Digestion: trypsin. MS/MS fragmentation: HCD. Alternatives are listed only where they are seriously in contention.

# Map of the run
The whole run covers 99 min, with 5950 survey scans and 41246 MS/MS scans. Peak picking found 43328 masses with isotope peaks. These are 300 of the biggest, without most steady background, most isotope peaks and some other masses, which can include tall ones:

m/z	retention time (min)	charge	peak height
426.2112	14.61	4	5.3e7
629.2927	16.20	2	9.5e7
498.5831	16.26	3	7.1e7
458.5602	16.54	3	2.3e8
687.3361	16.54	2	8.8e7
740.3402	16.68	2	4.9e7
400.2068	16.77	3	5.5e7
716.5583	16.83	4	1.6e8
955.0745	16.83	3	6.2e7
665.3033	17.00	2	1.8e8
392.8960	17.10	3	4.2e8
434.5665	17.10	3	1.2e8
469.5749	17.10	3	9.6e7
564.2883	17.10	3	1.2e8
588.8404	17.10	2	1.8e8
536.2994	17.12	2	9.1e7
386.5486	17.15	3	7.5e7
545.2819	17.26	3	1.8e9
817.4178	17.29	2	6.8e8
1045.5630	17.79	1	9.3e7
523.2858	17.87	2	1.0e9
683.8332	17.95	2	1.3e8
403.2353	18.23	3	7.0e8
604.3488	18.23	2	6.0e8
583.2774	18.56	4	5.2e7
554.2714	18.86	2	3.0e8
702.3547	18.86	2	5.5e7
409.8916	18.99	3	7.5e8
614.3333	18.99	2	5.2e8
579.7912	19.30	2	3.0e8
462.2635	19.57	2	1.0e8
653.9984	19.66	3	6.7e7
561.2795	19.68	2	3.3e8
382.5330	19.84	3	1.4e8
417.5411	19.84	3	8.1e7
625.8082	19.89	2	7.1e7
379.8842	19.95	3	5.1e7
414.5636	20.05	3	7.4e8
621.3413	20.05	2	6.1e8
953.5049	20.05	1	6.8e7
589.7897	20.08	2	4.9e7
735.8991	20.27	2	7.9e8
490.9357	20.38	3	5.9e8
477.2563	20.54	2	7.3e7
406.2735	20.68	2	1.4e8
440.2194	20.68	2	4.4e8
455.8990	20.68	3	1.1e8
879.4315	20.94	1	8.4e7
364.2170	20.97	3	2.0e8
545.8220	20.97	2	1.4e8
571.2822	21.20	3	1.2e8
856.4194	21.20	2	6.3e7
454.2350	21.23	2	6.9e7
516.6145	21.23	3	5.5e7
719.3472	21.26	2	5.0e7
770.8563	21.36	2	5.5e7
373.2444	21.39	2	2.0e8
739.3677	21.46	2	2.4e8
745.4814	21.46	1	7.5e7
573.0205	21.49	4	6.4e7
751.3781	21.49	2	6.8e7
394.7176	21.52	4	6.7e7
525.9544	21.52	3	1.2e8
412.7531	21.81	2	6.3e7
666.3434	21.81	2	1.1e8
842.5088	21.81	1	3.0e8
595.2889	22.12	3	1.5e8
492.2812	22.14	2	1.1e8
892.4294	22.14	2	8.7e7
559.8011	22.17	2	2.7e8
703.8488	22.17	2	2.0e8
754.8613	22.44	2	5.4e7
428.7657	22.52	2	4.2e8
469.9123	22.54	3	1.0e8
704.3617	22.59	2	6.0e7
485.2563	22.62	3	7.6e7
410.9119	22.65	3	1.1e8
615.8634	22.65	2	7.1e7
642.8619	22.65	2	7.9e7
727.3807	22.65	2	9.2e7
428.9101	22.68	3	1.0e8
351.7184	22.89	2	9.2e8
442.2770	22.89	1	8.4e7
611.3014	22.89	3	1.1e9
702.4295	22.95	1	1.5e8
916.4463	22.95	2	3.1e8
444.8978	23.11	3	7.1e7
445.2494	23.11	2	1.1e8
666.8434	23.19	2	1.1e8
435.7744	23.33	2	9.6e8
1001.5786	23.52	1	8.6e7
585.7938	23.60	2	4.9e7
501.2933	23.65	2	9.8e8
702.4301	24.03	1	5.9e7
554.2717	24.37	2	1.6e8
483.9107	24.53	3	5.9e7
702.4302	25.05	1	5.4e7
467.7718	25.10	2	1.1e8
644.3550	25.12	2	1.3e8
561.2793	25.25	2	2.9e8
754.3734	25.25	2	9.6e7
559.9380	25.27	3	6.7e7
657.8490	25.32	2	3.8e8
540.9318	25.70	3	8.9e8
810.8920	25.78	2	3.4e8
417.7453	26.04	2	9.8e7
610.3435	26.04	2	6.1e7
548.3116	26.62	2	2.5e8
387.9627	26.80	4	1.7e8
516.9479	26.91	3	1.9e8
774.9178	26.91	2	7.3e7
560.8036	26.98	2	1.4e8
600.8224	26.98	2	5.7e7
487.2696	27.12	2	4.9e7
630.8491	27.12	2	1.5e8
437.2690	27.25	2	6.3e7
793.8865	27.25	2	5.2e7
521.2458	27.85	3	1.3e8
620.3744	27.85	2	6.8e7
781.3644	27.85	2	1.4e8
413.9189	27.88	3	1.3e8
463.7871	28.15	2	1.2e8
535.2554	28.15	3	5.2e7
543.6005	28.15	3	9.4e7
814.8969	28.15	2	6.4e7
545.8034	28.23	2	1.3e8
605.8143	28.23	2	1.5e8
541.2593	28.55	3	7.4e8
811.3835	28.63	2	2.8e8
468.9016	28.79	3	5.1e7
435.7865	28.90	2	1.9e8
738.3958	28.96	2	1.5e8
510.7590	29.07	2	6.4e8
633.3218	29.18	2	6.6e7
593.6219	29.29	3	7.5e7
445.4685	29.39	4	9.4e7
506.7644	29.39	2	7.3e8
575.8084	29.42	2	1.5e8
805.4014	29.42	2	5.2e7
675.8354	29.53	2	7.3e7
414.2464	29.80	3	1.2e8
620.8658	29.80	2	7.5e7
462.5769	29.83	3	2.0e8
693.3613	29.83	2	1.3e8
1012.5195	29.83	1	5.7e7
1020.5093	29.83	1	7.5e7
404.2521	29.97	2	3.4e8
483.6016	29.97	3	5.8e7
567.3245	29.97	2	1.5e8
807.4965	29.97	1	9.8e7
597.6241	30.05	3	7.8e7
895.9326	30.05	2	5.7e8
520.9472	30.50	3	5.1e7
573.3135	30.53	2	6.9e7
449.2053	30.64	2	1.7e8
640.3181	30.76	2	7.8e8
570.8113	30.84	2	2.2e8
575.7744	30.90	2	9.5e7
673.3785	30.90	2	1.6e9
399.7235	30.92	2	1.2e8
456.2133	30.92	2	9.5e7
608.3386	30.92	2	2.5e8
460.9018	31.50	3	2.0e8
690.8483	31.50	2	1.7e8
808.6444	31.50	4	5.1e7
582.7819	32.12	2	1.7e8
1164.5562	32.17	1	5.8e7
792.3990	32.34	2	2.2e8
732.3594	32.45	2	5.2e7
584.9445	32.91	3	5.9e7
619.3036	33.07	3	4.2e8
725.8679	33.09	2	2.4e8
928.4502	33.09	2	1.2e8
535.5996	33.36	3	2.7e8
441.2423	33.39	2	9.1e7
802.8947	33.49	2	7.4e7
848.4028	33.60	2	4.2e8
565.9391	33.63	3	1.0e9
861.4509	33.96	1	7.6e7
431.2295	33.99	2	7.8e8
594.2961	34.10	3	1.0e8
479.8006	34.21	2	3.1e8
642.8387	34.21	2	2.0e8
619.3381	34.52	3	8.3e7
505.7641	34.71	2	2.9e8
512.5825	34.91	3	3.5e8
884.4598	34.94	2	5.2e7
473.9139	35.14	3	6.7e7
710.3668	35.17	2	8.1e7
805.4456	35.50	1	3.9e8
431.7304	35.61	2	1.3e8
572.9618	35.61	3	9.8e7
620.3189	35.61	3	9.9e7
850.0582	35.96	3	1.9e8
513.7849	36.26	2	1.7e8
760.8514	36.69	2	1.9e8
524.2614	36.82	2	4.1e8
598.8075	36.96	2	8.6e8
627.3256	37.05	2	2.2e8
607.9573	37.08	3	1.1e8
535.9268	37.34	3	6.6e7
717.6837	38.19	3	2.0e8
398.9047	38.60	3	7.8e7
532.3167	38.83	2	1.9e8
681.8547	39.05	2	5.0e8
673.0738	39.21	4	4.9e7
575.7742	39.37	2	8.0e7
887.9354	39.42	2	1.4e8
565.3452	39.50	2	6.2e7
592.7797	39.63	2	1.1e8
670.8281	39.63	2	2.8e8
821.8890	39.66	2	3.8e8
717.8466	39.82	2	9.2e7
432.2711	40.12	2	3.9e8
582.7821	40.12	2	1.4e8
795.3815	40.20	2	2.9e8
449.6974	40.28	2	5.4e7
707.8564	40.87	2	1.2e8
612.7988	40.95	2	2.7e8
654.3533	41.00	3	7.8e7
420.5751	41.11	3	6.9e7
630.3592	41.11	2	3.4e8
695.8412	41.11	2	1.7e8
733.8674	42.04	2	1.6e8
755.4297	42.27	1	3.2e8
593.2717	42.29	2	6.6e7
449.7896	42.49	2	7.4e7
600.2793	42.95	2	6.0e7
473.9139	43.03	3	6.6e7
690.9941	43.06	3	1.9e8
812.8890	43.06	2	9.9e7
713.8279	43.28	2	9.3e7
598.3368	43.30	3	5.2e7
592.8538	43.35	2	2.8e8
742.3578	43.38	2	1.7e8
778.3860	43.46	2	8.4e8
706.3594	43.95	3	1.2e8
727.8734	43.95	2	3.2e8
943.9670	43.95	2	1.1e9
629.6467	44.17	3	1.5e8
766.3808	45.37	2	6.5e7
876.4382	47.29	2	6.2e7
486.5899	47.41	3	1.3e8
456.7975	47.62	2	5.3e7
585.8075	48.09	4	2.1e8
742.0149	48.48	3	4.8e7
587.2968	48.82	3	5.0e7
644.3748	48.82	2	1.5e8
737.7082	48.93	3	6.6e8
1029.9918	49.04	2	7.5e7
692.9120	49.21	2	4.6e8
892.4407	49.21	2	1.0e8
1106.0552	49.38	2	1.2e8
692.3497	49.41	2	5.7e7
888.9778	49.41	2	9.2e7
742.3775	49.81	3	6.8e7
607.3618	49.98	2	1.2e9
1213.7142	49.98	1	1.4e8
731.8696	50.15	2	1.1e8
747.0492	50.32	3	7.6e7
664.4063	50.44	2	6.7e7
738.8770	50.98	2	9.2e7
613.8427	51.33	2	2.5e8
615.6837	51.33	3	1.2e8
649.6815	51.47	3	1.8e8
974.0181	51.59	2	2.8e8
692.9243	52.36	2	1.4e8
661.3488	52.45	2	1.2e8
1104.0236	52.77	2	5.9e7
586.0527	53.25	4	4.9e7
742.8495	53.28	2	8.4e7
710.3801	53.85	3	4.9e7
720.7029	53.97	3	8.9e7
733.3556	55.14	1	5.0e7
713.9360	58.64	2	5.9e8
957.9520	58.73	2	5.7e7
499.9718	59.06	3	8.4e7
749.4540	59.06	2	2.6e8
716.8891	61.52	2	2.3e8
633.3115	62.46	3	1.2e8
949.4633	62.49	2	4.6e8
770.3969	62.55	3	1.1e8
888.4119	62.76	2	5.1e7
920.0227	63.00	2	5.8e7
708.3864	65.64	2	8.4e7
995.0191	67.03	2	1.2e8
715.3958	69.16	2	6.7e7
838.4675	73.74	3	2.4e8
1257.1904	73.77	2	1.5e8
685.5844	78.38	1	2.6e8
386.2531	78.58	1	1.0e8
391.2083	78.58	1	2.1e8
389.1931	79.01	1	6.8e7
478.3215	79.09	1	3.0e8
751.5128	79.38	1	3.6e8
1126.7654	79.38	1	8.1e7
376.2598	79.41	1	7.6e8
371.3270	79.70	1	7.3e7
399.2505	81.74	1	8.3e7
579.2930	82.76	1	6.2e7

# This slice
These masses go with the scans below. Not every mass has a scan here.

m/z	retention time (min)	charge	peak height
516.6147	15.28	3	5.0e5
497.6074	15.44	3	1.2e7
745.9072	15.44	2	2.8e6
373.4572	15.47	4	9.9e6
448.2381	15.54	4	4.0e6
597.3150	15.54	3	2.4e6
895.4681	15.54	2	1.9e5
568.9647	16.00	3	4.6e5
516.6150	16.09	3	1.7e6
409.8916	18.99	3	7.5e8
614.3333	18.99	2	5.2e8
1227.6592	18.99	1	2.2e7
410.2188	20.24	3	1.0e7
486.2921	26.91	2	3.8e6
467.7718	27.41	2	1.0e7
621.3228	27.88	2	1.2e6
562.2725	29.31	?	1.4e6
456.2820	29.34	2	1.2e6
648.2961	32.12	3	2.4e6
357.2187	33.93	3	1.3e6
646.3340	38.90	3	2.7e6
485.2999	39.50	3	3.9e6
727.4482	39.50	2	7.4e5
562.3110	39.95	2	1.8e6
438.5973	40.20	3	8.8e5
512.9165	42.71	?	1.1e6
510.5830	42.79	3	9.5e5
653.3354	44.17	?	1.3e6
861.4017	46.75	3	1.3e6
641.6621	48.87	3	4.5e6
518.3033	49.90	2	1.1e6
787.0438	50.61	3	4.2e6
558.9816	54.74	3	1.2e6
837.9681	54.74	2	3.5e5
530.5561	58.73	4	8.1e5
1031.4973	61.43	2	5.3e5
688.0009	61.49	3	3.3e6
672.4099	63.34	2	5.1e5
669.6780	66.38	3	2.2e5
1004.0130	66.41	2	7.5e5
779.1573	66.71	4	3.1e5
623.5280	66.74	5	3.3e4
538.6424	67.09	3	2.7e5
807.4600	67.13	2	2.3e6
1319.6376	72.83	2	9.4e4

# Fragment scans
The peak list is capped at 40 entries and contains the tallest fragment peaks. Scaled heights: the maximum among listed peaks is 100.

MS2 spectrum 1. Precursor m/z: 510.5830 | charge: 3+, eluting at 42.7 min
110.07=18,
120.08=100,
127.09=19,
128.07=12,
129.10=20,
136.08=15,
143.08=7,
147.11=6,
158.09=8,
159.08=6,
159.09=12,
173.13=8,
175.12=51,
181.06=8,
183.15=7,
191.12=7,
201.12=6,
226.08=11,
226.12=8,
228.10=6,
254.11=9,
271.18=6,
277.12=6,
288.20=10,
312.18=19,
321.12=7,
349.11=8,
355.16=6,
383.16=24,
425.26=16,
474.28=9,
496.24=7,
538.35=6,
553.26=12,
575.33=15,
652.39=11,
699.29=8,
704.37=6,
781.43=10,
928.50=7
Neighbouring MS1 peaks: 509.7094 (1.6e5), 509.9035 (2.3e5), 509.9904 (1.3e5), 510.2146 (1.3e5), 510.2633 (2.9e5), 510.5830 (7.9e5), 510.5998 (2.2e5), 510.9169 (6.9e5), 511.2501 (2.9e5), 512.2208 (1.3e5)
Marked peaks: y(1) +R (175.12); y(2) +H (312.18); y(3) +I (425.26); y(4) +L (538.35); y(5) +N (652.39); y(6) +E (781.43); y(7) +F (928.50); y(1)-NH3 (158.09); b(2)-H2O (226.08); GT internal (159.08); FE internal (277.12); imm H (110.07); imm F (120.08)
Suggested sequence: ENGTEAFENLIHR, 0.99

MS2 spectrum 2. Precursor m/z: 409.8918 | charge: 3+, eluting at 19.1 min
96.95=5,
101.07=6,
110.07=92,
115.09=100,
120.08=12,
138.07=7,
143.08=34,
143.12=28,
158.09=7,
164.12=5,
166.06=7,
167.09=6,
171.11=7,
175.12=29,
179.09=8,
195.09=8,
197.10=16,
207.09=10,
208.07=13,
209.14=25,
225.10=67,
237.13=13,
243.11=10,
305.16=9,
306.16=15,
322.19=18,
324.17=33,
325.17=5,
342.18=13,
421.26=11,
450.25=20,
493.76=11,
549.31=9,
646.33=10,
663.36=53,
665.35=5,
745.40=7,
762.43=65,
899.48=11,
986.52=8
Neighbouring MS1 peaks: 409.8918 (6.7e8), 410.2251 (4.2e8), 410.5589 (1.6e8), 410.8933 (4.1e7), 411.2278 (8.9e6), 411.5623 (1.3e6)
Marked peaks: y(1) +R (175.12); y(2) +F (322.19); y(3) +V (421.26); y(4) +Q (549.31); y(5) +N (663.36); y(6) +V (762.43); y(7) +H (899.48); y(7)^2 (450.25); y(8) +S (986.52); y(8)^2 (493.76); b(2) +AA (143.08); y(1)-NH3 (158.09); y(2)-NH3 (305.16); y(5)-NH3 (646.33); y(6)-NH3 (745.40); a(2) (115.09); AV-CO internal (143.12); AV internal (171.11); SH-CO internal (197.10); SH-H2O internal (207.09); HV-CO internal (209.14); SH internal (225.10); HV internal (237.13); NQ internal (243.11); VSH-H2O internal (306.16); VSH internal (324.17); VNQ internal (342.18); imm Q (101.07); imm H (110.07); imm F (120.08)
Suggested sequence: AAVSHVNQVFR, 0.99

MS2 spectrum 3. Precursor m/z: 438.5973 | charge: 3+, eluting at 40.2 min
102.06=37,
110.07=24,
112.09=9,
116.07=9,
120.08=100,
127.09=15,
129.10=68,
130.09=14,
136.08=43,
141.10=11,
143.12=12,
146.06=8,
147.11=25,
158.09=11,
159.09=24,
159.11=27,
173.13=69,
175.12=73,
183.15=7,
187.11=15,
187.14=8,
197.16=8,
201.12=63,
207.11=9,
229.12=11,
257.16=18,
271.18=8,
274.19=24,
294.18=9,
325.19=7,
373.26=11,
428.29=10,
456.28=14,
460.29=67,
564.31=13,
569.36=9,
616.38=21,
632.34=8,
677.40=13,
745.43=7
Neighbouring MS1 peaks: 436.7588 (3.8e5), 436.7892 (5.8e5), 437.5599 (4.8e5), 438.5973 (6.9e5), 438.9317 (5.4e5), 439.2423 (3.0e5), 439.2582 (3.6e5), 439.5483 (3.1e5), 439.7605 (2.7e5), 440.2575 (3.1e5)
Marked peaks: y(1) +R (175.12); y(2) +V (274.19); y(3) +V (373.26); y(4) +S (460.29); y(6) +GV (616.38); b(4) (456.28); b(5) +L (569.36); y(1)-NH3 (158.09); y(2)-NH3 (257.16); y(5)-H2O^2 (271.18); b(3)-H2O (325.19); a(4) (428.29); imm E (102.06); imm R-NH3 (112.09)
Suggested sequence: KVDLLEGVSVVR, 0.99

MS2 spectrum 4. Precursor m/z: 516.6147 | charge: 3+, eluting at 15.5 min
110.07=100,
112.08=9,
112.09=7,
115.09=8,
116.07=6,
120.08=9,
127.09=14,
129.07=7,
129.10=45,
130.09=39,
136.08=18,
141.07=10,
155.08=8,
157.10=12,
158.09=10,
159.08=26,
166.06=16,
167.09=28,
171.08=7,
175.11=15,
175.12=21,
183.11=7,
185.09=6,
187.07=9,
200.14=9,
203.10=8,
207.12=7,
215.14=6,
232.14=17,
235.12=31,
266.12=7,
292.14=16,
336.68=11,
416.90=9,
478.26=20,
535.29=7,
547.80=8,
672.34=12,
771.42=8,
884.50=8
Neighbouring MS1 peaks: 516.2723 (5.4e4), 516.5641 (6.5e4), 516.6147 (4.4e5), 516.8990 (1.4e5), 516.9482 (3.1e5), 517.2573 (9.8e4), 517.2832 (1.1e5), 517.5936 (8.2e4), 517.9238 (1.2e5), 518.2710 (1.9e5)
Marked peaks: y(1) +R (175.12); y(4) +TTT (478.26); y(5) +H[Carbamidomethyl] (672.34); y(5)^2 (336.68); y(6) +V (771.42); y(7) +L (884.50); y(10)^3 +HQV (416.90); b(2) +TT (203.10); y(1)-NH3 (158.09); y(9)-NH3^2 (547.80); b(2)-H2O (185.09); a(2) (175.11); imm H (110.07); imm R-NH3 (112.09)
Suggested sequence: TTPHQVLVH[Carbamidomethyl]TTTR, 0.75; or none of these, 0.25

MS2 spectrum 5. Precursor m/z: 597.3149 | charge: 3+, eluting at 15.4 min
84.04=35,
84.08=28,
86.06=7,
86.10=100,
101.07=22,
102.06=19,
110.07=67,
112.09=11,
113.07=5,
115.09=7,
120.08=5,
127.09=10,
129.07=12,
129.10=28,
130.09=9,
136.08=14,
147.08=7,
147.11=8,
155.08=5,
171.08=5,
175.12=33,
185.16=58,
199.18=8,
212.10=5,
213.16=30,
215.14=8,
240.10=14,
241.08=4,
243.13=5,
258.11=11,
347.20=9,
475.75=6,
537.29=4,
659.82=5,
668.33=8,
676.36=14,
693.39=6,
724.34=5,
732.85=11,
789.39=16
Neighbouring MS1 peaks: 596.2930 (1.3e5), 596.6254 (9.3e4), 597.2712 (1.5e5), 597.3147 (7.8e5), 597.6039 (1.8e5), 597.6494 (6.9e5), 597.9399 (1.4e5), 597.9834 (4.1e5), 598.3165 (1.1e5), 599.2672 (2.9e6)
Marked peaks: y(1) +R (175.12); y(5) (693.39); y(5)^2 (347.20); y(7)^2 +QE (475.75); y(10)^2 +QQE (668.33); y(11)^2 +E (732.85); y(12)^2 +L (789.39); b(2) +VL (213.16); y(5)-NH3 (676.36); y(10)-NH3^2 (659.82); y(11)-NH3^2 (724.34); a(2) (185.16); LE-CO internal (215.14); EQ-H2O internal (240.10); LE internal (243.13); EQ internal (258.11); imm E-H2O (84.04); imm L/I (86.10); imm Q (101.07); imm E (102.06); imm H (110.07); imm R-NH3 (112.09)
Suggested sequence: VLLEQQEQEPQHRR, 0.90

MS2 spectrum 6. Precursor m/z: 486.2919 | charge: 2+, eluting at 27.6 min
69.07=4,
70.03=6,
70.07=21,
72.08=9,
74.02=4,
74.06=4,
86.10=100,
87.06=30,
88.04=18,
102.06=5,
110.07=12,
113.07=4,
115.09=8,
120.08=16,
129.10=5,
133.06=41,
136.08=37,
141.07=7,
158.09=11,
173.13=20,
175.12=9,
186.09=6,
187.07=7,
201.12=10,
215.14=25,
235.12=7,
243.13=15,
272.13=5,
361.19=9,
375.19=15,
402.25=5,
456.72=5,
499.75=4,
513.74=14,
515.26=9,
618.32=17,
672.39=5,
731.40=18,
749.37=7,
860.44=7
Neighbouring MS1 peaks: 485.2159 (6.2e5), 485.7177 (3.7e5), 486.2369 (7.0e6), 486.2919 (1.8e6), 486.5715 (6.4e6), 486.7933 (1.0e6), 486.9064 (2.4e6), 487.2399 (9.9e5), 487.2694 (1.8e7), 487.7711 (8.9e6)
Marked peaks: y(6) (672.39); b(2) +TV (201.12); y(1)-H2O (129.10); y(4)-NH3^2 (215.14); a(1) (74.06); a(2) (173.13); imm P (70.07); imm V (72.08); imm L/I (86.10); imm E (102.06)
Suggested sequence: TVVPESVLK, 0.90

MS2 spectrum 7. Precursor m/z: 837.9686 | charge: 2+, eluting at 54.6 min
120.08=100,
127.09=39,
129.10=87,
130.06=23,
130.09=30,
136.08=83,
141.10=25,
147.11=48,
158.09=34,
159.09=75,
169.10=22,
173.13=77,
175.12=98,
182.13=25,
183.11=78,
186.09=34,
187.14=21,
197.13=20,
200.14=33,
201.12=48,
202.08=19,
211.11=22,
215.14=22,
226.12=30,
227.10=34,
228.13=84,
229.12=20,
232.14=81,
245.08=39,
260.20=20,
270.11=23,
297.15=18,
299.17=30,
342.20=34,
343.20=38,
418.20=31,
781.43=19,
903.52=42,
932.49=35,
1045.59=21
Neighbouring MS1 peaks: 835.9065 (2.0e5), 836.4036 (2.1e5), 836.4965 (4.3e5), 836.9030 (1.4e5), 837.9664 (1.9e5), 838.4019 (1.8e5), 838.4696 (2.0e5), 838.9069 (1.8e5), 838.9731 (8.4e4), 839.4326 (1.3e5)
Marked peaks: y(1) +R (175.12); y(2) +G (232.14); y(4) +GE (418.20); y(14)^2 (781.43); b(2) +IN (228.13); b(3) +A (299.17); y(1)-NH3 (158.09); y(8)-NH3 (932.49); b(2)-NH3 (211.11); a(2) (200.14); imm Y (136.08)
Suggested sequence: INANSLLYVIRGEGR, 0.90

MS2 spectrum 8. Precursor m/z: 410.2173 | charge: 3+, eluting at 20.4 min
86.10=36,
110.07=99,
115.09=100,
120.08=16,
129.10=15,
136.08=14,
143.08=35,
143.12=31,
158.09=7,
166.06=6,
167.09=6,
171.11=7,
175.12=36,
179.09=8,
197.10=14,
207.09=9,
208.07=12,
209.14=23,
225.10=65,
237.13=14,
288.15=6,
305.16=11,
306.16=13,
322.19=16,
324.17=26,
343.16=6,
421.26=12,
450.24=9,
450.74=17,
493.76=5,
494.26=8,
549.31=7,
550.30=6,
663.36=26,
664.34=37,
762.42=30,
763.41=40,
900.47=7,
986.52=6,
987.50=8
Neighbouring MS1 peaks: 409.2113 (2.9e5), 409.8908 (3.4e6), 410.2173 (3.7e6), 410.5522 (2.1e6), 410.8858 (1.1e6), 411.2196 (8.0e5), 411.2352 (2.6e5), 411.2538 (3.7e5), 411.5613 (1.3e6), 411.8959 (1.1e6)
Compared with scan 2, this peptide measures about 0.98 Da heavier. The peaks in common include that scan's b(2), y(1), y(2), y(3) and y(4). Shifted by that mass, divided by the ion's charge: that scan's y(5) to 664.34, y(6) to 763.41, y(7) to 900.47, y(7)^2 to 450.74, y(8) to 987.50.
Marked peaks: y(1) +R (175.12); y(2) +F (322.19); y(3) +V (421.26); y(4) +Q (549.31); y(5) +N[Deamidated] (664.34); y(6) +V (763.41); y(7) +H (900.47); y(7)^2 (450.74); y(8) +S (987.50); y(8)^2 (494.26); b(2) +AA (143.08); y(1)-NH3 (158.09); y(2)-NH3 (305.16); y(5)-NH3^2 (324.17); a(2) (115.09); AV-CO internal (143.12); AV internal (171.11); SH-CO internal (197.10); SH-H2O internal (207.09); HV-CO internal (209.14); SH internal (225.10); HV internal (237.13); VN[Deamidated]Q internal (343.16); imm H (110.07); imm F (120.08)
Suggested sequence: AAVSHVN[Deamidated]QVFR, 0.75; or AAVSHVNQ[Deamidated]VFR, 0.25
The peaks do not settle the modification site.

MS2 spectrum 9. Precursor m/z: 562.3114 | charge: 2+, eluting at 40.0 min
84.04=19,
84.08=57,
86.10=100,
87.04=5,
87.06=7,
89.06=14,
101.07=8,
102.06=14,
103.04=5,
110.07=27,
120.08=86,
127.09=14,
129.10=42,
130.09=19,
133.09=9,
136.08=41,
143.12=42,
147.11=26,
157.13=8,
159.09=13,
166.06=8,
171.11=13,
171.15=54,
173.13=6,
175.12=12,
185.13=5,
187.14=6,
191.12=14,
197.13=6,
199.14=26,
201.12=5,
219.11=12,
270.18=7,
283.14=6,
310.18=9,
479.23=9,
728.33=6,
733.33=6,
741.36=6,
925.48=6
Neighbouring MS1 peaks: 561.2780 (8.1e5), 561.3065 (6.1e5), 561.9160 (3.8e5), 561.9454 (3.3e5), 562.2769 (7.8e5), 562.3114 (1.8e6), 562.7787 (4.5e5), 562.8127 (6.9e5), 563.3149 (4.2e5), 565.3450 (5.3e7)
Marked peaks: y(1) +K (147.11); y(2) +Y (310.18); y(6) (741.36); y(8) +AL (925.48); b(2) +VV (199.14); b(3) +A (270.18); y(1)-H2O (129.10); y(1)-NH3 (130.09); y(3)-NH3 (479.23); a(2) (171.15); VA-CO internal (143.12); AL-CO internal (157.13); VA internal (171.11); LS-CO internal (173.13); AL internal (185.13); LS internal (201.12); imm K-NH3 (84.08); imm L/I (86.10); imm Y (136.08); imm W (159.09)
Suggested sequence: VVALSTGWYK, 0.99

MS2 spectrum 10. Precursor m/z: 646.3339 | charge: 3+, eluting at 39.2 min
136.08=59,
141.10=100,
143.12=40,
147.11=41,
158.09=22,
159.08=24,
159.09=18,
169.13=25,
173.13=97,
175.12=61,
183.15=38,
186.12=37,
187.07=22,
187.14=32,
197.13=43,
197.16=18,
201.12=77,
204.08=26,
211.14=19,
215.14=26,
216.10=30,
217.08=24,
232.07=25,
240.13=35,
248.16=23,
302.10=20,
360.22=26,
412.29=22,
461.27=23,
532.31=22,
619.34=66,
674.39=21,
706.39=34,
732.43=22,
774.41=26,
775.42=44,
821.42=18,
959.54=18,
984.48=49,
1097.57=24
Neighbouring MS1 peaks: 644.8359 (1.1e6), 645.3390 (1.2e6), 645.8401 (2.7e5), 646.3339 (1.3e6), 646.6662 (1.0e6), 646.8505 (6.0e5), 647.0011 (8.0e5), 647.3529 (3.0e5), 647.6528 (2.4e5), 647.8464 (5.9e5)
Marked peaks: y(1) +K (147.11); y(3) +NV (360.22); y(4) +T (461.27); y(5) +A (532.31); y(6) +S (619.34); y(7) +I (732.43); b(3) +K[Carbamidomethyl]IL (412.29); b(5) +FD (674.39); b(2)-H2O^2 (141.10); EDG internal (302.10)
Suggested sequence: K[Carbamidomethyl]ILFDTEDGEISATNVK, 0.70; or [Carbamidomethyl]-KILFDTEDGEISATNVK, 0.20
The peaks do not settle the modification site.

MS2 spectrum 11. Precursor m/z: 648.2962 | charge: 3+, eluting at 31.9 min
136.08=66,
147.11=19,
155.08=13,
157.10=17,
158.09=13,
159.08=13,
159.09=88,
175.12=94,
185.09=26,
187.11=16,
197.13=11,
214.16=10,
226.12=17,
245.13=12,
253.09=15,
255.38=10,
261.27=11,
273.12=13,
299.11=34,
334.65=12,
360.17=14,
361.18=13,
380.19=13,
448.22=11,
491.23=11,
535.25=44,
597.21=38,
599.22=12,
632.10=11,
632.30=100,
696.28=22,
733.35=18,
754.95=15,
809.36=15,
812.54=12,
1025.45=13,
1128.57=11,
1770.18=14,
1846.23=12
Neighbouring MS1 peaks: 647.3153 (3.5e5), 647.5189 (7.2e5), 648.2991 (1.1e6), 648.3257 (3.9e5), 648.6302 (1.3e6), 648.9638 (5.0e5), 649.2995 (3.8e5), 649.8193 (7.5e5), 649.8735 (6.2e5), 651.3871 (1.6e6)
Marked peaks: y(1) +R (175.12); y(3) +AD (361.18); y(4) +S (448.22); y(5) +S (535.25); y(6) +P (632.30); y(7) +T (733.35); b(2) +PS (185.09); b(5) +C[Carbamidomethyl]HD (597.21); b(5)^2 (299.11); b(6) +V (696.28); b(7) +I (809.36); y(1)-NH3 (158.09); y(2)-NH3 (273.12); a(2) (157.10); HD internal (253.09); imm W (159.09)
Suggested sequence: PSC[Carbamidomethyl]HDVITGGWTPSSADR, 0.99

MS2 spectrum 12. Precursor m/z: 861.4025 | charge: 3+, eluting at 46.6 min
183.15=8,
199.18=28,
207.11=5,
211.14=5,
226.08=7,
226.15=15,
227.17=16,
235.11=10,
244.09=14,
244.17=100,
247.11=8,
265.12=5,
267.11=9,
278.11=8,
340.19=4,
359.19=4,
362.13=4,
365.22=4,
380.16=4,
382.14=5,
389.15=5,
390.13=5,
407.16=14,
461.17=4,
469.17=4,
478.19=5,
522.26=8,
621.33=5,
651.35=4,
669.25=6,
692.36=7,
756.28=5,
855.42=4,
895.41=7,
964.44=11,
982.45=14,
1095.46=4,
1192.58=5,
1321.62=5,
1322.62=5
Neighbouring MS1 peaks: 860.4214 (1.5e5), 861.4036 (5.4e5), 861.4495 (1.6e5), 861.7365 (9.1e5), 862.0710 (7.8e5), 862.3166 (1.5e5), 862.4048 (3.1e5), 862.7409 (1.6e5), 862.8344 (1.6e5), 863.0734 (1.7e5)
Marked peaks: y(2) +PK (244.17); y(3) +D (359.19); y(4) +Y (522.26); y(5) +V (621.33); y(6) +A (692.36); y(7) +Y (855.42); b(2) +II (227.17); b(6) (651.35); b(8) +ED (895.41); b(9) +S (982.45); b(11) +PL (1192.58); b(12) +E (1321.62); y(2)-H2O (226.15); b(9)-H2O (964.44); a(2) (199.18); PL-CO internal (183.15); YA-CO internal (207.11); PL internal (211.14); NE-H2O internal (226.08); YA internal (235.11); NE internal (244.09); EH internal (267.11); YN internal (278.11); PLE internal (340.19); HED internal (382.14); EYN-H2O internal (389.15); EYN internal (407.16); HEDS internal (469.17); NEYA internal (478.19); b(12) M+1 (1322.62)
Suggested sequence: IIASEHEDSPLEYNEYAVYDPK, 0.99

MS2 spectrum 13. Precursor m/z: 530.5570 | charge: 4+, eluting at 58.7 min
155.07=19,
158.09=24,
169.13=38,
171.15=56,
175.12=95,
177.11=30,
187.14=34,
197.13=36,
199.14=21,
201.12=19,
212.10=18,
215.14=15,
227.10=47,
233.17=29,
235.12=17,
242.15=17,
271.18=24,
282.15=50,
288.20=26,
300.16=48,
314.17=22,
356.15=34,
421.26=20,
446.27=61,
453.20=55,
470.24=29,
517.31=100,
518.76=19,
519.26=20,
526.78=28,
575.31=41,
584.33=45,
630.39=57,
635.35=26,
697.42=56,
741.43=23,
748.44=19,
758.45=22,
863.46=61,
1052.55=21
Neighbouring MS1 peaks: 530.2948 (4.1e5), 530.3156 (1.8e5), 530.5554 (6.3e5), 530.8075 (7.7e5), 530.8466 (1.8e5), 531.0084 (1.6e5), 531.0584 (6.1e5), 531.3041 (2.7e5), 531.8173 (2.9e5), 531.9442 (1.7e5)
Marked peaks: y(1) +R (175.12); y(2) +I (288.20); y(4) +SA (446.27); y(5) +A (517.31); y(6) +I (630.39); y(7) +Q (758.45); b(5) (584.33); b(6) +I (697.42); b(9) +PEE (1052.55); b(9)^2 (526.78); b(10)^2 +P (575.31); y(1)-NH3 (158.09); y(2)-NH3 (271.18); y(7)-NH3 (741.43); PV-CO internal (169.13); PV internal (197.13); PE internal (227.10); PH internal (235.12); LQ internal (242.15); PEE internal (356.15); PEEP internal (453.20)
Suggested sequence: IPHVHIPEEPVLQIASAIR, 0.99

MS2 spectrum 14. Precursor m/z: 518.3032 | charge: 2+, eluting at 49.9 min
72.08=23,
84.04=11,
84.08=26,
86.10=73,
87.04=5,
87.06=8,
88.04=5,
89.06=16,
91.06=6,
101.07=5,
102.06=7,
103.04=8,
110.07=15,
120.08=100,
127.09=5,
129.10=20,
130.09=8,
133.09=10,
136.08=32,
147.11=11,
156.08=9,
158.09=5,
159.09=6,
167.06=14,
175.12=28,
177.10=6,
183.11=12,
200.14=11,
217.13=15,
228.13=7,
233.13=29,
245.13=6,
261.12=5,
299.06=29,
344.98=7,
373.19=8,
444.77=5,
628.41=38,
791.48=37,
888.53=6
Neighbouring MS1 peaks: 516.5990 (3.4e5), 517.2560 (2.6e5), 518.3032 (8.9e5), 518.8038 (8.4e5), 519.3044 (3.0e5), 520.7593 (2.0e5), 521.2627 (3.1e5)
Marked peaks: y(1) +R (175.12); y(6) (628.41); y(7) +Y (791.48); y(8) +P (888.53); y(8)^2 (444.77); b(2) +FP (245.13); y(1)-NH3 (158.09); a(2) (217.13); GGI internal (228.13); PY-CO internal (233.13); PY internal (261.12); imm L/I (86.10); imm F (120.08); imm Y (136.08)
Suggested sequence: FPYGGIILR, 0.98

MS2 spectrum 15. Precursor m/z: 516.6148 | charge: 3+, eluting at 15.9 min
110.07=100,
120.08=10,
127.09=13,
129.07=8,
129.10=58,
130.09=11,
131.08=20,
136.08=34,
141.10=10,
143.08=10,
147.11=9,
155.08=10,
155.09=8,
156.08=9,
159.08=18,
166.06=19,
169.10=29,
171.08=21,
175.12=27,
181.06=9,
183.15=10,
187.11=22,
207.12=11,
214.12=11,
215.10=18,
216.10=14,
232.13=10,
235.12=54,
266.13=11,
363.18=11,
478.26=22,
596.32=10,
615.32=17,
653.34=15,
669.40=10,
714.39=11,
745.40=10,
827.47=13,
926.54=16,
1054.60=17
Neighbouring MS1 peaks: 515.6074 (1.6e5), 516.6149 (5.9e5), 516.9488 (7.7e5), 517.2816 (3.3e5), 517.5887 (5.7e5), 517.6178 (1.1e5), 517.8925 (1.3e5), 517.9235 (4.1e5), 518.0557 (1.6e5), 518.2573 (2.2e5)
Marked peaks: y(1) +R (175.12); y(4) +TTT (478.26); y(5) +H (615.32); y(6) +V (714.39); y(7) +L (827.47); y(8) +V (926.54); y(9) +Q (1054.60); b(1) +[Carbamidomethyl]-T (159.08); a(1) (131.08); a(2) (232.13); PHQ internal (363.18); imm H (110.07)
Suggested sequence: [Carbamidomethyl]-TTPHQVLVHTTTR, 0.80; or TTPH[Carbamidomethyl]QVLVHTTTR, 0.05
The peaks do not settle the modification site.

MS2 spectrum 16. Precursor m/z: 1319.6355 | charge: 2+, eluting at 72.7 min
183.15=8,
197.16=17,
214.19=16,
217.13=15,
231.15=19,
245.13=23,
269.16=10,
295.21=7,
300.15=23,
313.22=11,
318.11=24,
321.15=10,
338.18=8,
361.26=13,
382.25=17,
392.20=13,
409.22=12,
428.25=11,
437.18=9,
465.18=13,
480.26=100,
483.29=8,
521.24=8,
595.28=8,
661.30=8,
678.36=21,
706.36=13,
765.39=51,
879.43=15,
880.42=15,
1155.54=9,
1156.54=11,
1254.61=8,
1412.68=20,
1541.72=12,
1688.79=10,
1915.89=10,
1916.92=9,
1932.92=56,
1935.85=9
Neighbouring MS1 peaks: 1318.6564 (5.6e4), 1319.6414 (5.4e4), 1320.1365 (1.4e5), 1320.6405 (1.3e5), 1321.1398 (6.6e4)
Marked peaks: y(2) +YR (338.18); y(3) +A (409.22); y(4) +A (480.26); y(5) +D (595.28); y(7) +GI (765.39); y(8) +N (879.43); y(10) +FE (1155.54); y(11) +V (1254.61); y(13) +GT (1412.68); y(14) +E (1541.72); y(15) +F (1688.79); y(17) +PF (1932.92); b(3) +KIA (313.22); b(4) +D (428.25); b(6) +MF (706.36); b(15)^2 (880.42); y(2)-NH3 (321.15); y(3)-NH3 (392.20); y(17)-NH3 (1915.89); b(3)-H2O (295.21); a(2) (214.19); a(6) (678.36); FP-CO internal (217.13); FP internal (245.13); IAD internal (300.15); ADM internal (318.11); ADMF internal (465.18); PFFE internal (521.24)
Suggested sequence: KIADMFPFFEGTVFENGIDAAYR, 0.99

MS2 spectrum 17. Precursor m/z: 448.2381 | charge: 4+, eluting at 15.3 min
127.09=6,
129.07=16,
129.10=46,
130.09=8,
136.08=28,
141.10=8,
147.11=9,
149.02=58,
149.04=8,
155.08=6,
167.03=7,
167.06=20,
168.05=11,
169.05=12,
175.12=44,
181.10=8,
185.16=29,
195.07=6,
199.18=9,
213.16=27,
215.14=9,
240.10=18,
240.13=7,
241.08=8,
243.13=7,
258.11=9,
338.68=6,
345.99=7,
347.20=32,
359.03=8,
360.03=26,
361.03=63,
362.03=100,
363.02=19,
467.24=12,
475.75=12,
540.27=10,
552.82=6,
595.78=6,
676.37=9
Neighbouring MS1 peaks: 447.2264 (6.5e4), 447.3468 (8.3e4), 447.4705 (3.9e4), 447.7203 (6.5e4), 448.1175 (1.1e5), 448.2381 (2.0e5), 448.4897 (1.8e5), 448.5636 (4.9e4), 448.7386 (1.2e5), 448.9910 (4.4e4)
The same neutral mass as scan 5, in a different charge state and at about the same time. The peaks in common include scan 5's b(2), y(1), y(5)^2 and y(7)^2.
Marked peaks: y(1) +R (175.12); y(5)^2 (347.20); y(7)^2 +QE (475.75); y(8)^2 +E (540.27); b(2) +VL (213.16); y(5)-NH3 (676.37); y(5)-NH3^2 (338.68); y(7)-NH3^2 (467.24); y(9)-NH3^2 (595.78); a(2) (185.16)
Suggested sequence: VLLEQQEQEPQHRR, 0.90

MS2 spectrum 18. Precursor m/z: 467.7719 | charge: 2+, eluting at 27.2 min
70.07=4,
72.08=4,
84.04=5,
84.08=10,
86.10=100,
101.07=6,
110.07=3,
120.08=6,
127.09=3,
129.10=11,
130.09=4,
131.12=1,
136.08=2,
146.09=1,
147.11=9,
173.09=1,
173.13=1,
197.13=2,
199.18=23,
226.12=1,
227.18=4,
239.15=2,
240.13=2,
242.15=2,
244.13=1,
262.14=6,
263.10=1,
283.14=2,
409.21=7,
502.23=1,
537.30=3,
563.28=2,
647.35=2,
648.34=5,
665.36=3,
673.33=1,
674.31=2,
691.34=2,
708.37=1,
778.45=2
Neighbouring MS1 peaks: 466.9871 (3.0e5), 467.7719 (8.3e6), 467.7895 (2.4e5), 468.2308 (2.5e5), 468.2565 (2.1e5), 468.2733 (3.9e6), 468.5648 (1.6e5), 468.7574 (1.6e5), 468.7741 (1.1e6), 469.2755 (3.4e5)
Marked peaks: y(1) +K (147.11); y(2) +D (262.14); y(3) +F (409.21); y(4) +K (537.30); y(5) +Q (665.36); y(6) +L (778.45); y(1)-NH3 (130.09); y(2)-H2O (244.13); y(5)-H2O (647.35); y(5)-NH3 (648.34); a(1) (129.10); LQ internal (242.15); FD internal (263.10); imm Q-NH3 (84.04); imm K-NH3 (84.08); imm L/I (86.10); imm Q (101.07); imm F (120.08)
Suggested sequence: [Carbamyl]-LLQKFDK, 0.90

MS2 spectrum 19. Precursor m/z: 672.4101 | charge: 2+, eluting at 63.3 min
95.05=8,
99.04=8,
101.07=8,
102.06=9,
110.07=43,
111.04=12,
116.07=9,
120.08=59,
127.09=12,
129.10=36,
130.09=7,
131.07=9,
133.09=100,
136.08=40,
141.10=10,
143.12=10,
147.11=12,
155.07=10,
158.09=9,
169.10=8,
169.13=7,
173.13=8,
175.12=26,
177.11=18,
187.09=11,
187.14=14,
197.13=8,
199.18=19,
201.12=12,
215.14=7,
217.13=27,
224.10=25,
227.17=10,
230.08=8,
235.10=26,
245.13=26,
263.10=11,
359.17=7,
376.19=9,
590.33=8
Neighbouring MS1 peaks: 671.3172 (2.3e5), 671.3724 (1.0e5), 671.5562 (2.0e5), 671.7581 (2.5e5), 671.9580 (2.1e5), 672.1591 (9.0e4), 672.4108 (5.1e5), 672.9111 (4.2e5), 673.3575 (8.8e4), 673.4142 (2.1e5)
Marked peaks: none
Suggested sequence: unidentified

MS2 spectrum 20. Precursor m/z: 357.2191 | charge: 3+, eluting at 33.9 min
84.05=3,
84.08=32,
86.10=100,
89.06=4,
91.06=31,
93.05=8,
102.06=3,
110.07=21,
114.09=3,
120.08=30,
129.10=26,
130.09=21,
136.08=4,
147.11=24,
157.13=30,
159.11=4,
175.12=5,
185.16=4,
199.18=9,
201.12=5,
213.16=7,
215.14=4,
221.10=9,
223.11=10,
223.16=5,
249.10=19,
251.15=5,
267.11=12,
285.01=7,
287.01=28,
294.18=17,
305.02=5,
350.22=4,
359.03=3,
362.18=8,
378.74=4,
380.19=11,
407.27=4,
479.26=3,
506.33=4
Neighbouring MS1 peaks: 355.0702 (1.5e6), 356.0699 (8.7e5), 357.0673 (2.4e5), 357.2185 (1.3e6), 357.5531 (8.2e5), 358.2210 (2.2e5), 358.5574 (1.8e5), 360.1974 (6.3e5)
Marked peaks: y(1) +K (147.11); y(2) +F (294.18); y(3) +L (407.27); y(4) +V (506.33); y(6)^2 +HI (378.74); y(1)-H2O (129.10); y(1)-NH3 (130.09); a(2) (157.13); IV-CO internal (185.16); IV internal (213.16); HI-CO internal (223.16); EH-H2O internal (249.10); HI internal (251.15); EH internal (267.11); HIV internal (350.22); IEH-H2O internal (362.18); IEH internal (380.19); EHIV internal (479.26); imm E-H2O (84.05); imm K-NH3 (84.08); imm L/I (86.10); imm E (102.06); imm H (110.07); imm F (120.08)
Suggested sequence: AIEHIVLFK, 0.99

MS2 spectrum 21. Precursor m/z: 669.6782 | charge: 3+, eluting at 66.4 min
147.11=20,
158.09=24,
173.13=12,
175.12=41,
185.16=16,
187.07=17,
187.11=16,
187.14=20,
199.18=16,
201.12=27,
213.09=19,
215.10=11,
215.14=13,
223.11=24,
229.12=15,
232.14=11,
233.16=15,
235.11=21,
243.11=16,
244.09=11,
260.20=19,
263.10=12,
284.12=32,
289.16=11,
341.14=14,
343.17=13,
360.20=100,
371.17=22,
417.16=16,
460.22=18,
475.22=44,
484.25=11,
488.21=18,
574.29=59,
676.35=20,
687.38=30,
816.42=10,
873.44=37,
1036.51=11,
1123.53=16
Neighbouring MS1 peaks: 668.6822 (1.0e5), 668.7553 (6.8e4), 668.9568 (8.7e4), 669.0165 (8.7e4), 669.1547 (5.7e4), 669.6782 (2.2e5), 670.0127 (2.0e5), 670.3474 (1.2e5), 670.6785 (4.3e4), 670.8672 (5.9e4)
Marked peaks: y(1) +R (175.12); y(2) +G (232.14); y(3) +Q (360.20); y(4) +D (475.22); y(5) +V (574.29); y(6) +I (687.38); y(7) +E (816.42); y(8) +G (873.44); y(9) +Y (1036.51); y(10) +S (1123.53); y(1)-NH3 (158.09); y(3)-NH3 (343.17); IS-CO internal (173.13); DA internal (187.07); IS internal (201.12); PD internal (213.09); DQ internal (244.09); PDA internal (284.12); PDAG internal (341.14); PDAGF internal (488.21)
Suggested sequence: LGLPDAGFISYGEIVDQGR, 0.99

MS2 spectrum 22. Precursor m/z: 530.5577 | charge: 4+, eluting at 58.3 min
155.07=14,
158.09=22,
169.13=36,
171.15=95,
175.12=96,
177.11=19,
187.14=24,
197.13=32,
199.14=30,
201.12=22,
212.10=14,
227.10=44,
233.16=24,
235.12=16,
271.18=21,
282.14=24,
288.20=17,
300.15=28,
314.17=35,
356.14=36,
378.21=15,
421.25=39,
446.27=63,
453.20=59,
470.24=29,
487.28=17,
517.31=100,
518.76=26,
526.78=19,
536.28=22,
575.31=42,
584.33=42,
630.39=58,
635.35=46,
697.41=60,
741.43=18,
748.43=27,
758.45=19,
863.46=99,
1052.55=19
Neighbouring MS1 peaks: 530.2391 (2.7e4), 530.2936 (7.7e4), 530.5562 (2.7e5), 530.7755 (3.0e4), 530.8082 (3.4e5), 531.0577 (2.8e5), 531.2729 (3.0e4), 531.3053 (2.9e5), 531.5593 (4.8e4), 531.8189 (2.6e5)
Same precursor as scan 13 and at about the same time. Recurring here: that scan's b(9)^2, b(10)^2, y(1), y(2), y(4), y(5), y(6) and y(7).
Marked peaks: y(1) +R (175.12); y(2) +I (288.20); y(4) +SA (446.27); y(5) +A (517.31); y(6) +I (630.39); y(7) +Q (758.45); b(5) (584.33); b(6) +I (697.41); b(9) +PEE (1052.55); b(9)^2 (526.78); b(10)^2 +P (575.31); y(1)-NH3 (158.09); y(2)-NH3 (271.18); y(7)-NH3 (741.43); PV-CO internal (169.13); PV internal (197.13); PE internal (227.10); PH internal (235.12); PEE internal (356.14); PEEP internal (453.20); HVHI internal (487.28)
Suggested sequence: IPHVHIPEEPVLQIASAIR, 0.99
Apparently also in the isolation window: VVDIVDVFR/2 at m/z 531.30, with b(2) (199.14); b(3) (314.17); y(3) (421.25); y(4) (536.28); y(5) (635.35); y(6) (748.43); y(7) (863.46)

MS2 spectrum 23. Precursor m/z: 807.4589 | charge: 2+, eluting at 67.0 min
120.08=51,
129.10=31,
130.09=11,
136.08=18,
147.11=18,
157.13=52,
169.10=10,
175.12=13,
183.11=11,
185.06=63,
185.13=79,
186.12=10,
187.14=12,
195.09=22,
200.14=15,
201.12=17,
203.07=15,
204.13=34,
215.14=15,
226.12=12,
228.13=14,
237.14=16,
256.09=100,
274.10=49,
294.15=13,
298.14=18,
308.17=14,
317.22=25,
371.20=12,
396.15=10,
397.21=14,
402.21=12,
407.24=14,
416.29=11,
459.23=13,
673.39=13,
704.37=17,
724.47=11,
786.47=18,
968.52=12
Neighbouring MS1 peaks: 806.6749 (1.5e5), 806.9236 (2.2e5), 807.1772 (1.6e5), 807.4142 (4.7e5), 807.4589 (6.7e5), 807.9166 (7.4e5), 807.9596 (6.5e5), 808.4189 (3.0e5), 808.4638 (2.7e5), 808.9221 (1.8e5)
Marked peaks: y(1) +K (147.11); y(2) +G (204.13); y(3) +L (317.22); y(4) +V (416.29); y(6) +EQ (673.39); y(7) +I (786.47); b(2) +IA (185.13); y(1)-H2O (129.10); y(1)-NH3 (130.09); y(2)-H2O (186.12); a(2) (157.13)
Suggested sequence: IALTDNSIIEQVLGK, 0.99

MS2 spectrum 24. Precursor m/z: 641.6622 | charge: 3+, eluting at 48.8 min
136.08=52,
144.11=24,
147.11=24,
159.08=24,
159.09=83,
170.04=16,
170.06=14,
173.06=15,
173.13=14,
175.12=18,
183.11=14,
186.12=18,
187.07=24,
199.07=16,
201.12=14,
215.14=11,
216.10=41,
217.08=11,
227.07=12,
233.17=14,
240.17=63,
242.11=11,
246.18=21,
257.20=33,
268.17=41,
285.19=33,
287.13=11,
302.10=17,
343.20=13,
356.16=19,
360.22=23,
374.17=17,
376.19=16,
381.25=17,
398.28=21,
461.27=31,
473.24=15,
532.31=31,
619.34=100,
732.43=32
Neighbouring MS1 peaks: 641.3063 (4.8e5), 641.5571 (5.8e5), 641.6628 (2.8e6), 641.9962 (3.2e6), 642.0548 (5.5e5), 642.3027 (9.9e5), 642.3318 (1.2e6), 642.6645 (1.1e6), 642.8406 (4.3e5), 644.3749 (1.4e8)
Marked peaks: y(1) +K (147.11); y(2) +V (246.18); y(3) +N (360.22); y(4) +T (461.27); y(5) +A (532.31); y(6) +S (619.34); y(7) +I (732.43); b(2) +K[Carbamyl]I (285.19); b(3) +L (398.28); y(3)-NH3 (343.20); b(2)-NH3 (268.17); b(3)-NH3 (381.25); a(1) (144.11); a(2) (257.20); SA internal (159.08); DG internal (173.06); IS-CO internal (173.13); IS-H2O internal (183.11); GE internal (187.07); DT-H2O internal (199.07); IS internal (201.12); TN internal (216.10); DT internal (217.08); ATN internal (287.13); EDG internal (302.10); SATN internal (374.17); LFD internal (376.19)
Suggested sequence: K[Carbamyl]ILFDTEDGEISATNVK, 0.80; or [Carbamyl]-KILFDTEDGEISATNVK, 0.10
The peaks do not settle the modification site.

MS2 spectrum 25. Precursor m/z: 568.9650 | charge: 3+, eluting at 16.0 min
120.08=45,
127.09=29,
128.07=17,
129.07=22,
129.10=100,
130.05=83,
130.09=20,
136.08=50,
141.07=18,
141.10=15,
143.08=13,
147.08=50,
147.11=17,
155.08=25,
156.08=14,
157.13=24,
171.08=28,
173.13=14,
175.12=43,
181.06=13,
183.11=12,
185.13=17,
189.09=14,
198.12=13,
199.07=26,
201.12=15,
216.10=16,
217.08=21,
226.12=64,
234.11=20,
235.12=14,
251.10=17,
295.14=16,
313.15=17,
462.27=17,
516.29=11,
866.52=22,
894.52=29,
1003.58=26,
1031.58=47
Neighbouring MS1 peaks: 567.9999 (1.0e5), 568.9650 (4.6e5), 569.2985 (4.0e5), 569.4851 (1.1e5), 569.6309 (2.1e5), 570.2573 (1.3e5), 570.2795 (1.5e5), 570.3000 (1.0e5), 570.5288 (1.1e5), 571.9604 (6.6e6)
Marked peaks: y(1) +Q (147.08); y(2) +S (234.11); b(2) +LS (201.12); b(9) (894.52); b(10) +H (1031.58); b(10)^2 (516.29); y(1)-H2O (129.07); y(1)-NH3 (130.05); y(2)-H2O (216.10); y(2)-NH3 (217.08); b(2)-H2O (183.11); a(2) (173.13); a(9) (866.52); a(10) (1003.58); PQS-H2O internal (295.14); PQS internal (313.15)
Suggested sequence: LSGNRGPLVHPQSQSQ, 0.90

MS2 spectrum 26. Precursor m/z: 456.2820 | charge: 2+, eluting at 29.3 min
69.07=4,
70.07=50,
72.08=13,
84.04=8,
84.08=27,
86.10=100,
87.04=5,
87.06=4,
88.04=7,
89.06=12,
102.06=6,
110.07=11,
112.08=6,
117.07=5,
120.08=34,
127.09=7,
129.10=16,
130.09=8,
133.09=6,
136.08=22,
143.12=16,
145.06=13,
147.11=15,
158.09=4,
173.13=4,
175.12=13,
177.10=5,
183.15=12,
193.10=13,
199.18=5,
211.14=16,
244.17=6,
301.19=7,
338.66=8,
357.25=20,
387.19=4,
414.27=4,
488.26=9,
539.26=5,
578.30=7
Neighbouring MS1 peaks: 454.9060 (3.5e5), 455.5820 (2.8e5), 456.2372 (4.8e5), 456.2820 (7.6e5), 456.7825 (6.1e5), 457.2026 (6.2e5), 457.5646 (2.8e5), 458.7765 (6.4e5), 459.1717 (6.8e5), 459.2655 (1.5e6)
Marked peaks: y(1) +K (147.11); y(3) +PL (357.25); b(2) +SG (145.06); y(1)-H2O (129.10); y(1)-NH3 (130.09); a(2) (117.07); imm P (70.07); imm K-NH3 (84.08); imm L/I (86.10)
Suggested sequence: SGSPLIPLK, 0.45; or SGSPLLPLK, 0.45
Leucine and isoleucine cannot be told apart here.

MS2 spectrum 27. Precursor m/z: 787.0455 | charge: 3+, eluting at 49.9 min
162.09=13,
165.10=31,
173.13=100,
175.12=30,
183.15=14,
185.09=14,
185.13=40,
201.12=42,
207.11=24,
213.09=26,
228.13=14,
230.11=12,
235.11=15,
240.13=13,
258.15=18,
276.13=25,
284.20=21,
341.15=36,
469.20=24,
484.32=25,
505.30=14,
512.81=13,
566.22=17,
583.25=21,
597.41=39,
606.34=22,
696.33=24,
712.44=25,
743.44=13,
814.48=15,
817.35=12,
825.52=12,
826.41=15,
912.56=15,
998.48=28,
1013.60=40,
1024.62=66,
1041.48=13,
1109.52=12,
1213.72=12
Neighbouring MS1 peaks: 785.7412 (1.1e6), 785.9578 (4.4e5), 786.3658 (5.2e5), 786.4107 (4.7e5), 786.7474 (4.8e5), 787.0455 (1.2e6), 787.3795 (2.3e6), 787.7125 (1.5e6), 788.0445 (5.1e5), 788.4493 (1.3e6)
Marked peaks: none
Suggested sequence: no peptide assigned

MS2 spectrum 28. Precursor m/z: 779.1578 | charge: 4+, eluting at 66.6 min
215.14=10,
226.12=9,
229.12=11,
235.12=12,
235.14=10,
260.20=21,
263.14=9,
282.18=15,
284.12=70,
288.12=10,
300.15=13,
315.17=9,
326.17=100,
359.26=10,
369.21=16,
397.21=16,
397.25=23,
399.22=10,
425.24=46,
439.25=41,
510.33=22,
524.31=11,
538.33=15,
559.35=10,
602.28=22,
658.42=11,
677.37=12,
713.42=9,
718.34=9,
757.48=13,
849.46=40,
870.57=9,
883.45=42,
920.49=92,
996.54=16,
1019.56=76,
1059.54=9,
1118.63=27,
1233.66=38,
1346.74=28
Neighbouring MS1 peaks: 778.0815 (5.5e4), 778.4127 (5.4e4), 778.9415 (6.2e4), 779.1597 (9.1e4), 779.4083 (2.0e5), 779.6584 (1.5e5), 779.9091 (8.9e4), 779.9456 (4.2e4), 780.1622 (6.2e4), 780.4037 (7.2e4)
Marked peaks: y(2) +IK (260.20); y(3) +V (359.26); y(5) +AE (559.35); y(6) +V (658.42); y(7) +V (757.48); y(8) +I (870.57); y(11)^3 +DC[Carbamidomethyl]K (425.24); y(19)^2 (1059.54); b(3) +TAD (288.12); b(6) +AKD (602.28); b(9) +PLA (883.45); b(10) +I (996.54); PLA internal (282.18); PAD internal (284.12); ADL internal (300.15); DAK internal (315.17); DPL internal (326.17); DPLA internal (397.21); VVAE internal (399.22)
Suggested sequence: TADAKDPLAIPADLGFDEDC[Carbamidomethyl]KIVVAEVIK, 0.90

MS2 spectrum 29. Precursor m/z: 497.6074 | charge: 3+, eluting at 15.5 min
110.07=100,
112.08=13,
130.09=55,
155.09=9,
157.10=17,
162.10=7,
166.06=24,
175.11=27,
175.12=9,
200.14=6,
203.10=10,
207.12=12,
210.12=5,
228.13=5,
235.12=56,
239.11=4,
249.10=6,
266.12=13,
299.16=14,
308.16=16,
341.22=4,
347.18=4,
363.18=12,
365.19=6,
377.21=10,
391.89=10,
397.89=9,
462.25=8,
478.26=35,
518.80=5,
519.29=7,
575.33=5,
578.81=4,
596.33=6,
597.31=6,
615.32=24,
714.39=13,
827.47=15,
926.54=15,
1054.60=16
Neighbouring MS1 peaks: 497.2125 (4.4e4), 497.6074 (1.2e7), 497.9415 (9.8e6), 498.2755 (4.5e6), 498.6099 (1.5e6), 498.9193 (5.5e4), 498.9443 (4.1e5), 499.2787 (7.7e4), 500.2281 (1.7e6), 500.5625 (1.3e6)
Marked peaks: y(1) +R (175.12); y(3) +TT (377.21); y(4) +T (478.26); y(5) +H (615.32); y(5)^2 (308.16); y(6) +V (714.39); y(7) +L (827.47); y(8) +V (926.54); y(9) +Q (1054.60); y(10)^2 +H (596.33); y(10)^3 (397.89); b(2) +TT (203.10); y(5)-H2O (597.31); y(5)-H2O^2 (299.16); y(9)-H2O^2 (518.80); y(9)-NH3^2 (519.29); a(2) (175.11); QV-CO internal (200.14); PH-CO internal (207.12); QV internal (228.13); PH internal (235.12); HT internal (239.11); HQ internal (266.12); QVL internal (341.22); PHQ internal (363.18); HQV internal (365.19); PHQV internal (462.25); PHQVL internal (575.33); imm H (110.07)
Suggested sequence: TTPHQVLVHTTTR, 0.99

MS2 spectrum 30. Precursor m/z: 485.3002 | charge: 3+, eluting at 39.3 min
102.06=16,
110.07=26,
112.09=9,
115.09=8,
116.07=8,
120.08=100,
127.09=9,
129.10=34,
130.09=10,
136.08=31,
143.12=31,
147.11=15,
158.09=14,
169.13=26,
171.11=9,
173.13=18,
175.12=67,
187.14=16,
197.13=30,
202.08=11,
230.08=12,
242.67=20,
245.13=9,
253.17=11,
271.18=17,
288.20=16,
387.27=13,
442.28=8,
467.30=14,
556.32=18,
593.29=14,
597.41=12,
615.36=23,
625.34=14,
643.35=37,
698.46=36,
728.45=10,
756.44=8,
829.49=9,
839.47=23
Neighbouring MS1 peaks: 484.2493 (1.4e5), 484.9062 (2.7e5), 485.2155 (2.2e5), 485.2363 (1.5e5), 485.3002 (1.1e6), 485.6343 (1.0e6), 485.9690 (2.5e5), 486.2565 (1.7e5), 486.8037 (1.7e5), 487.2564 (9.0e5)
Marked peaks: y(1) +R (175.12); y(2) +L (288.20); y(3) +V (387.27); y(4)^2 +P (242.67); y(5) +L (597.41); y(6) +T (698.46); b(4) (442.28); b(5) +N (556.32); b(6) +S (643.35); b(7) +L (756.44); y(1)-NH3 (158.09); y(2)-NH3 (271.18); y(4)-NH3 (467.30); b(2)-NH3 (253.17); b(2)-NH3^2 (127.09); b(6)-H2O (625.34); b(8)-H2O (839.47); a(6) (615.36); PV-CO internal (169.13); PV internal (197.13); NS internal (202.08); imm R-NH3 (112.09)
Suggested sequence: IRTANSLTLPVLR, 0.99

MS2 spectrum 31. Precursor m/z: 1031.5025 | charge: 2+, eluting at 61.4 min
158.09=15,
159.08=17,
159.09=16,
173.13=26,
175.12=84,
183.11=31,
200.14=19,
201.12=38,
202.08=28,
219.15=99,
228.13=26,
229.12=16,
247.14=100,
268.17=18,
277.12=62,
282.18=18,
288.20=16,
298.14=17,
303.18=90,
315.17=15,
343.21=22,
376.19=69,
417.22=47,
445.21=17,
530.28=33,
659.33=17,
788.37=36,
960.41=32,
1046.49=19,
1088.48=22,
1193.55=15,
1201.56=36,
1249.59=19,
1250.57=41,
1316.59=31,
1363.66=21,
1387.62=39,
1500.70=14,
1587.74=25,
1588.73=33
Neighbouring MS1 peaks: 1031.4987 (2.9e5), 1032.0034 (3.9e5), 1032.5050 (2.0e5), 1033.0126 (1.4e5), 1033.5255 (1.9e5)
Marked peaks: y(1) +R (175.12); y(4) +HAF (530.28); y(5) +E (659.33); y(6) +E (788.37); y(8) +GD (960.41); y(9) +Q (1088.48); y(10) +L (1201.56); y(11) +D (1316.59); y(12) +A (1387.62); y(13) +L (1500.70); y(14) +S (1587.74); b(2) +VF (247.14); b(3) +E (376.19); y(1)-NH3 (158.09); a(2) (219.15); SL-CO internal (173.13); SL-H2O internal (183.11); SL internal (201.12); EV internal (229.12); FE internal (277.12); y(14) M+1 (1588.73)
Suggested sequence: VFEVSLADLQGDEEHAFR, 0.99

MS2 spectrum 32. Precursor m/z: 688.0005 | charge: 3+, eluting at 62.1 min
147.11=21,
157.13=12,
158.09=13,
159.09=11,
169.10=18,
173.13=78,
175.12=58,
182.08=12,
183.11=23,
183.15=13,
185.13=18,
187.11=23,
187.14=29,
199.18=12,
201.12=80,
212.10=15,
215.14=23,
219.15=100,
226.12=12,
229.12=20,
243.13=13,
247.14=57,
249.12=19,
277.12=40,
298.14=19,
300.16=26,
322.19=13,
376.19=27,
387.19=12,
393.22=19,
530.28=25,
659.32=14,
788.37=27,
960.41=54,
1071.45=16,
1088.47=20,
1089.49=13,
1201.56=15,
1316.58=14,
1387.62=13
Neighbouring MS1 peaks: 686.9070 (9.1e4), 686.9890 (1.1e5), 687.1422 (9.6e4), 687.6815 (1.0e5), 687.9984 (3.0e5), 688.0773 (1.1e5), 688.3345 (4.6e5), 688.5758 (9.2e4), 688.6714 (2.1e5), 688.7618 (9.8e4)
Same neutral mass as scan 31, at another charge. Shared peaks include scan 31's y(4), y(5), y(6), y(8), y(9), y(10), y(11) and y(12).
Marked peaks: y(1) +R (175.12); y(2) +F (322.19); y(3) +A (393.22); y(4) +H (530.28); y(5) +E (659.32); y(6) +E (788.37); y(8) +GD (960.41); y(9) +Q (1088.47); y(10) +L (1201.56); y(11) +D (1316.58); y(12) +A (1387.62); b(2) +VF (247.14); b(3) +E (376.19); y(1)-NH3 (158.09); y(9)-NH3 (1071.45); a(2) (219.15); LA-CO internal (157.13); VS-H2O internal (169.10); SL-CO internal (173.13); SL-H2O internal (183.11); LA internal (185.13); VS internal (187.11); SL internal (201.12); EV internal (229.12); FE-CO internal (249.12); FE internal (277.12); LAD internal (300.16); SLAD internal (387.19)
Suggested sequence: VFEVSLADLQGDEEHAFR, 0.99

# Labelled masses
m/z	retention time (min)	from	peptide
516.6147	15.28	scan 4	TTPHQVLVH[Carbamidomethyl]TTTR (uncertain)
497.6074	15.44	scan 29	TTPHQVLVHTTTR
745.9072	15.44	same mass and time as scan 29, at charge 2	TTPHQVLVHTTTR
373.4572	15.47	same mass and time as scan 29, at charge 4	TTPHQVLVHTTTR
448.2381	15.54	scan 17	VLLEQQEQEPQHRR
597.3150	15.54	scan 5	VLLEQQEQEPQHRR
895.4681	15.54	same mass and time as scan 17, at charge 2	VLLEQQEQEPQHRR
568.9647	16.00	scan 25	LSGNRGPLVHPQSQSQ
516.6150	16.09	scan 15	[Carbamidomethyl]-TTPHQVLVHTTTR (site uncertain)
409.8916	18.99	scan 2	AAVSHVNQVFR
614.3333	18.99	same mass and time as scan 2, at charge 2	AAVSHVNQVFR
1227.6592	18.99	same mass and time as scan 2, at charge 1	AAVSHVNQVFR
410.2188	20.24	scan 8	AAVSHVN[Deamidated]QVFR (site uncertain)
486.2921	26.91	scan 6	TVVPESVLK
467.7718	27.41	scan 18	[Carbamyl]-LLQKFDK
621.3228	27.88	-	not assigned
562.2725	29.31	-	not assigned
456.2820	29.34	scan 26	SGSPLIPLK (I or L uncertain)
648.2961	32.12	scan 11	PSC[Carbamidomethyl]HDVITGGWTPSSADR
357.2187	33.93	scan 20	AIEHIVLFK
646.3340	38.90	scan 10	K[Carbamidomethyl]ILFDTEDGEISATNVK (site uncertain)
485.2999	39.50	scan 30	IRTANSLTLPVLR
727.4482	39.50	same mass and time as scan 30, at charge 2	IRTANSLTLPVLR
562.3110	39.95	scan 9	VVALSTGWYK
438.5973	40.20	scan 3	KVDLLEGVSVVR
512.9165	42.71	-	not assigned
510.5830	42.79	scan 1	ENGTEAFENLIHR
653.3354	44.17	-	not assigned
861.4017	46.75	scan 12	IIASEHEDSPLEYNEYAVYDPK
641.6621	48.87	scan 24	K[Carbamyl]ILFDTEDGEISATNVK (site uncertain)
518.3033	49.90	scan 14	FPYGGIILR
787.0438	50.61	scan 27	not assigned
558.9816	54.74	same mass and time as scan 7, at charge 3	INANSLLYVIRGEGR
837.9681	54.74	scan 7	INANSLLYVIRGEGR
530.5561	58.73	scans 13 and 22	IPHVHIPEEPVLQIASAIR
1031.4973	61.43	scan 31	VFEVSLADLQGDEEHAFR
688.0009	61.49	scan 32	VFEVSLADLQGDEEHAFR
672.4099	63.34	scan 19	not assigned
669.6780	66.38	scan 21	LGLPDAGFISYGEIVDQGR
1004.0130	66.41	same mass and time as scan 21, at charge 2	LGLPDAGFISYGEIVDQGR
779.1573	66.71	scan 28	TADAKDPLAIPADLGFDEDC[Carbamidomethyl]KIVVAEVIK
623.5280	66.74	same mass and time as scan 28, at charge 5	TADAKDPLAIPADLGFDEDC[Carbamidomethyl]KIVVAEVIK
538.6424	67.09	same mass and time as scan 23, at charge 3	IALTDNSIIEQVLGK
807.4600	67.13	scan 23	IALTDNSIIEQVLGK
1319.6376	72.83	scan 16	KIADMFPFFEGTVFENGIDAAYR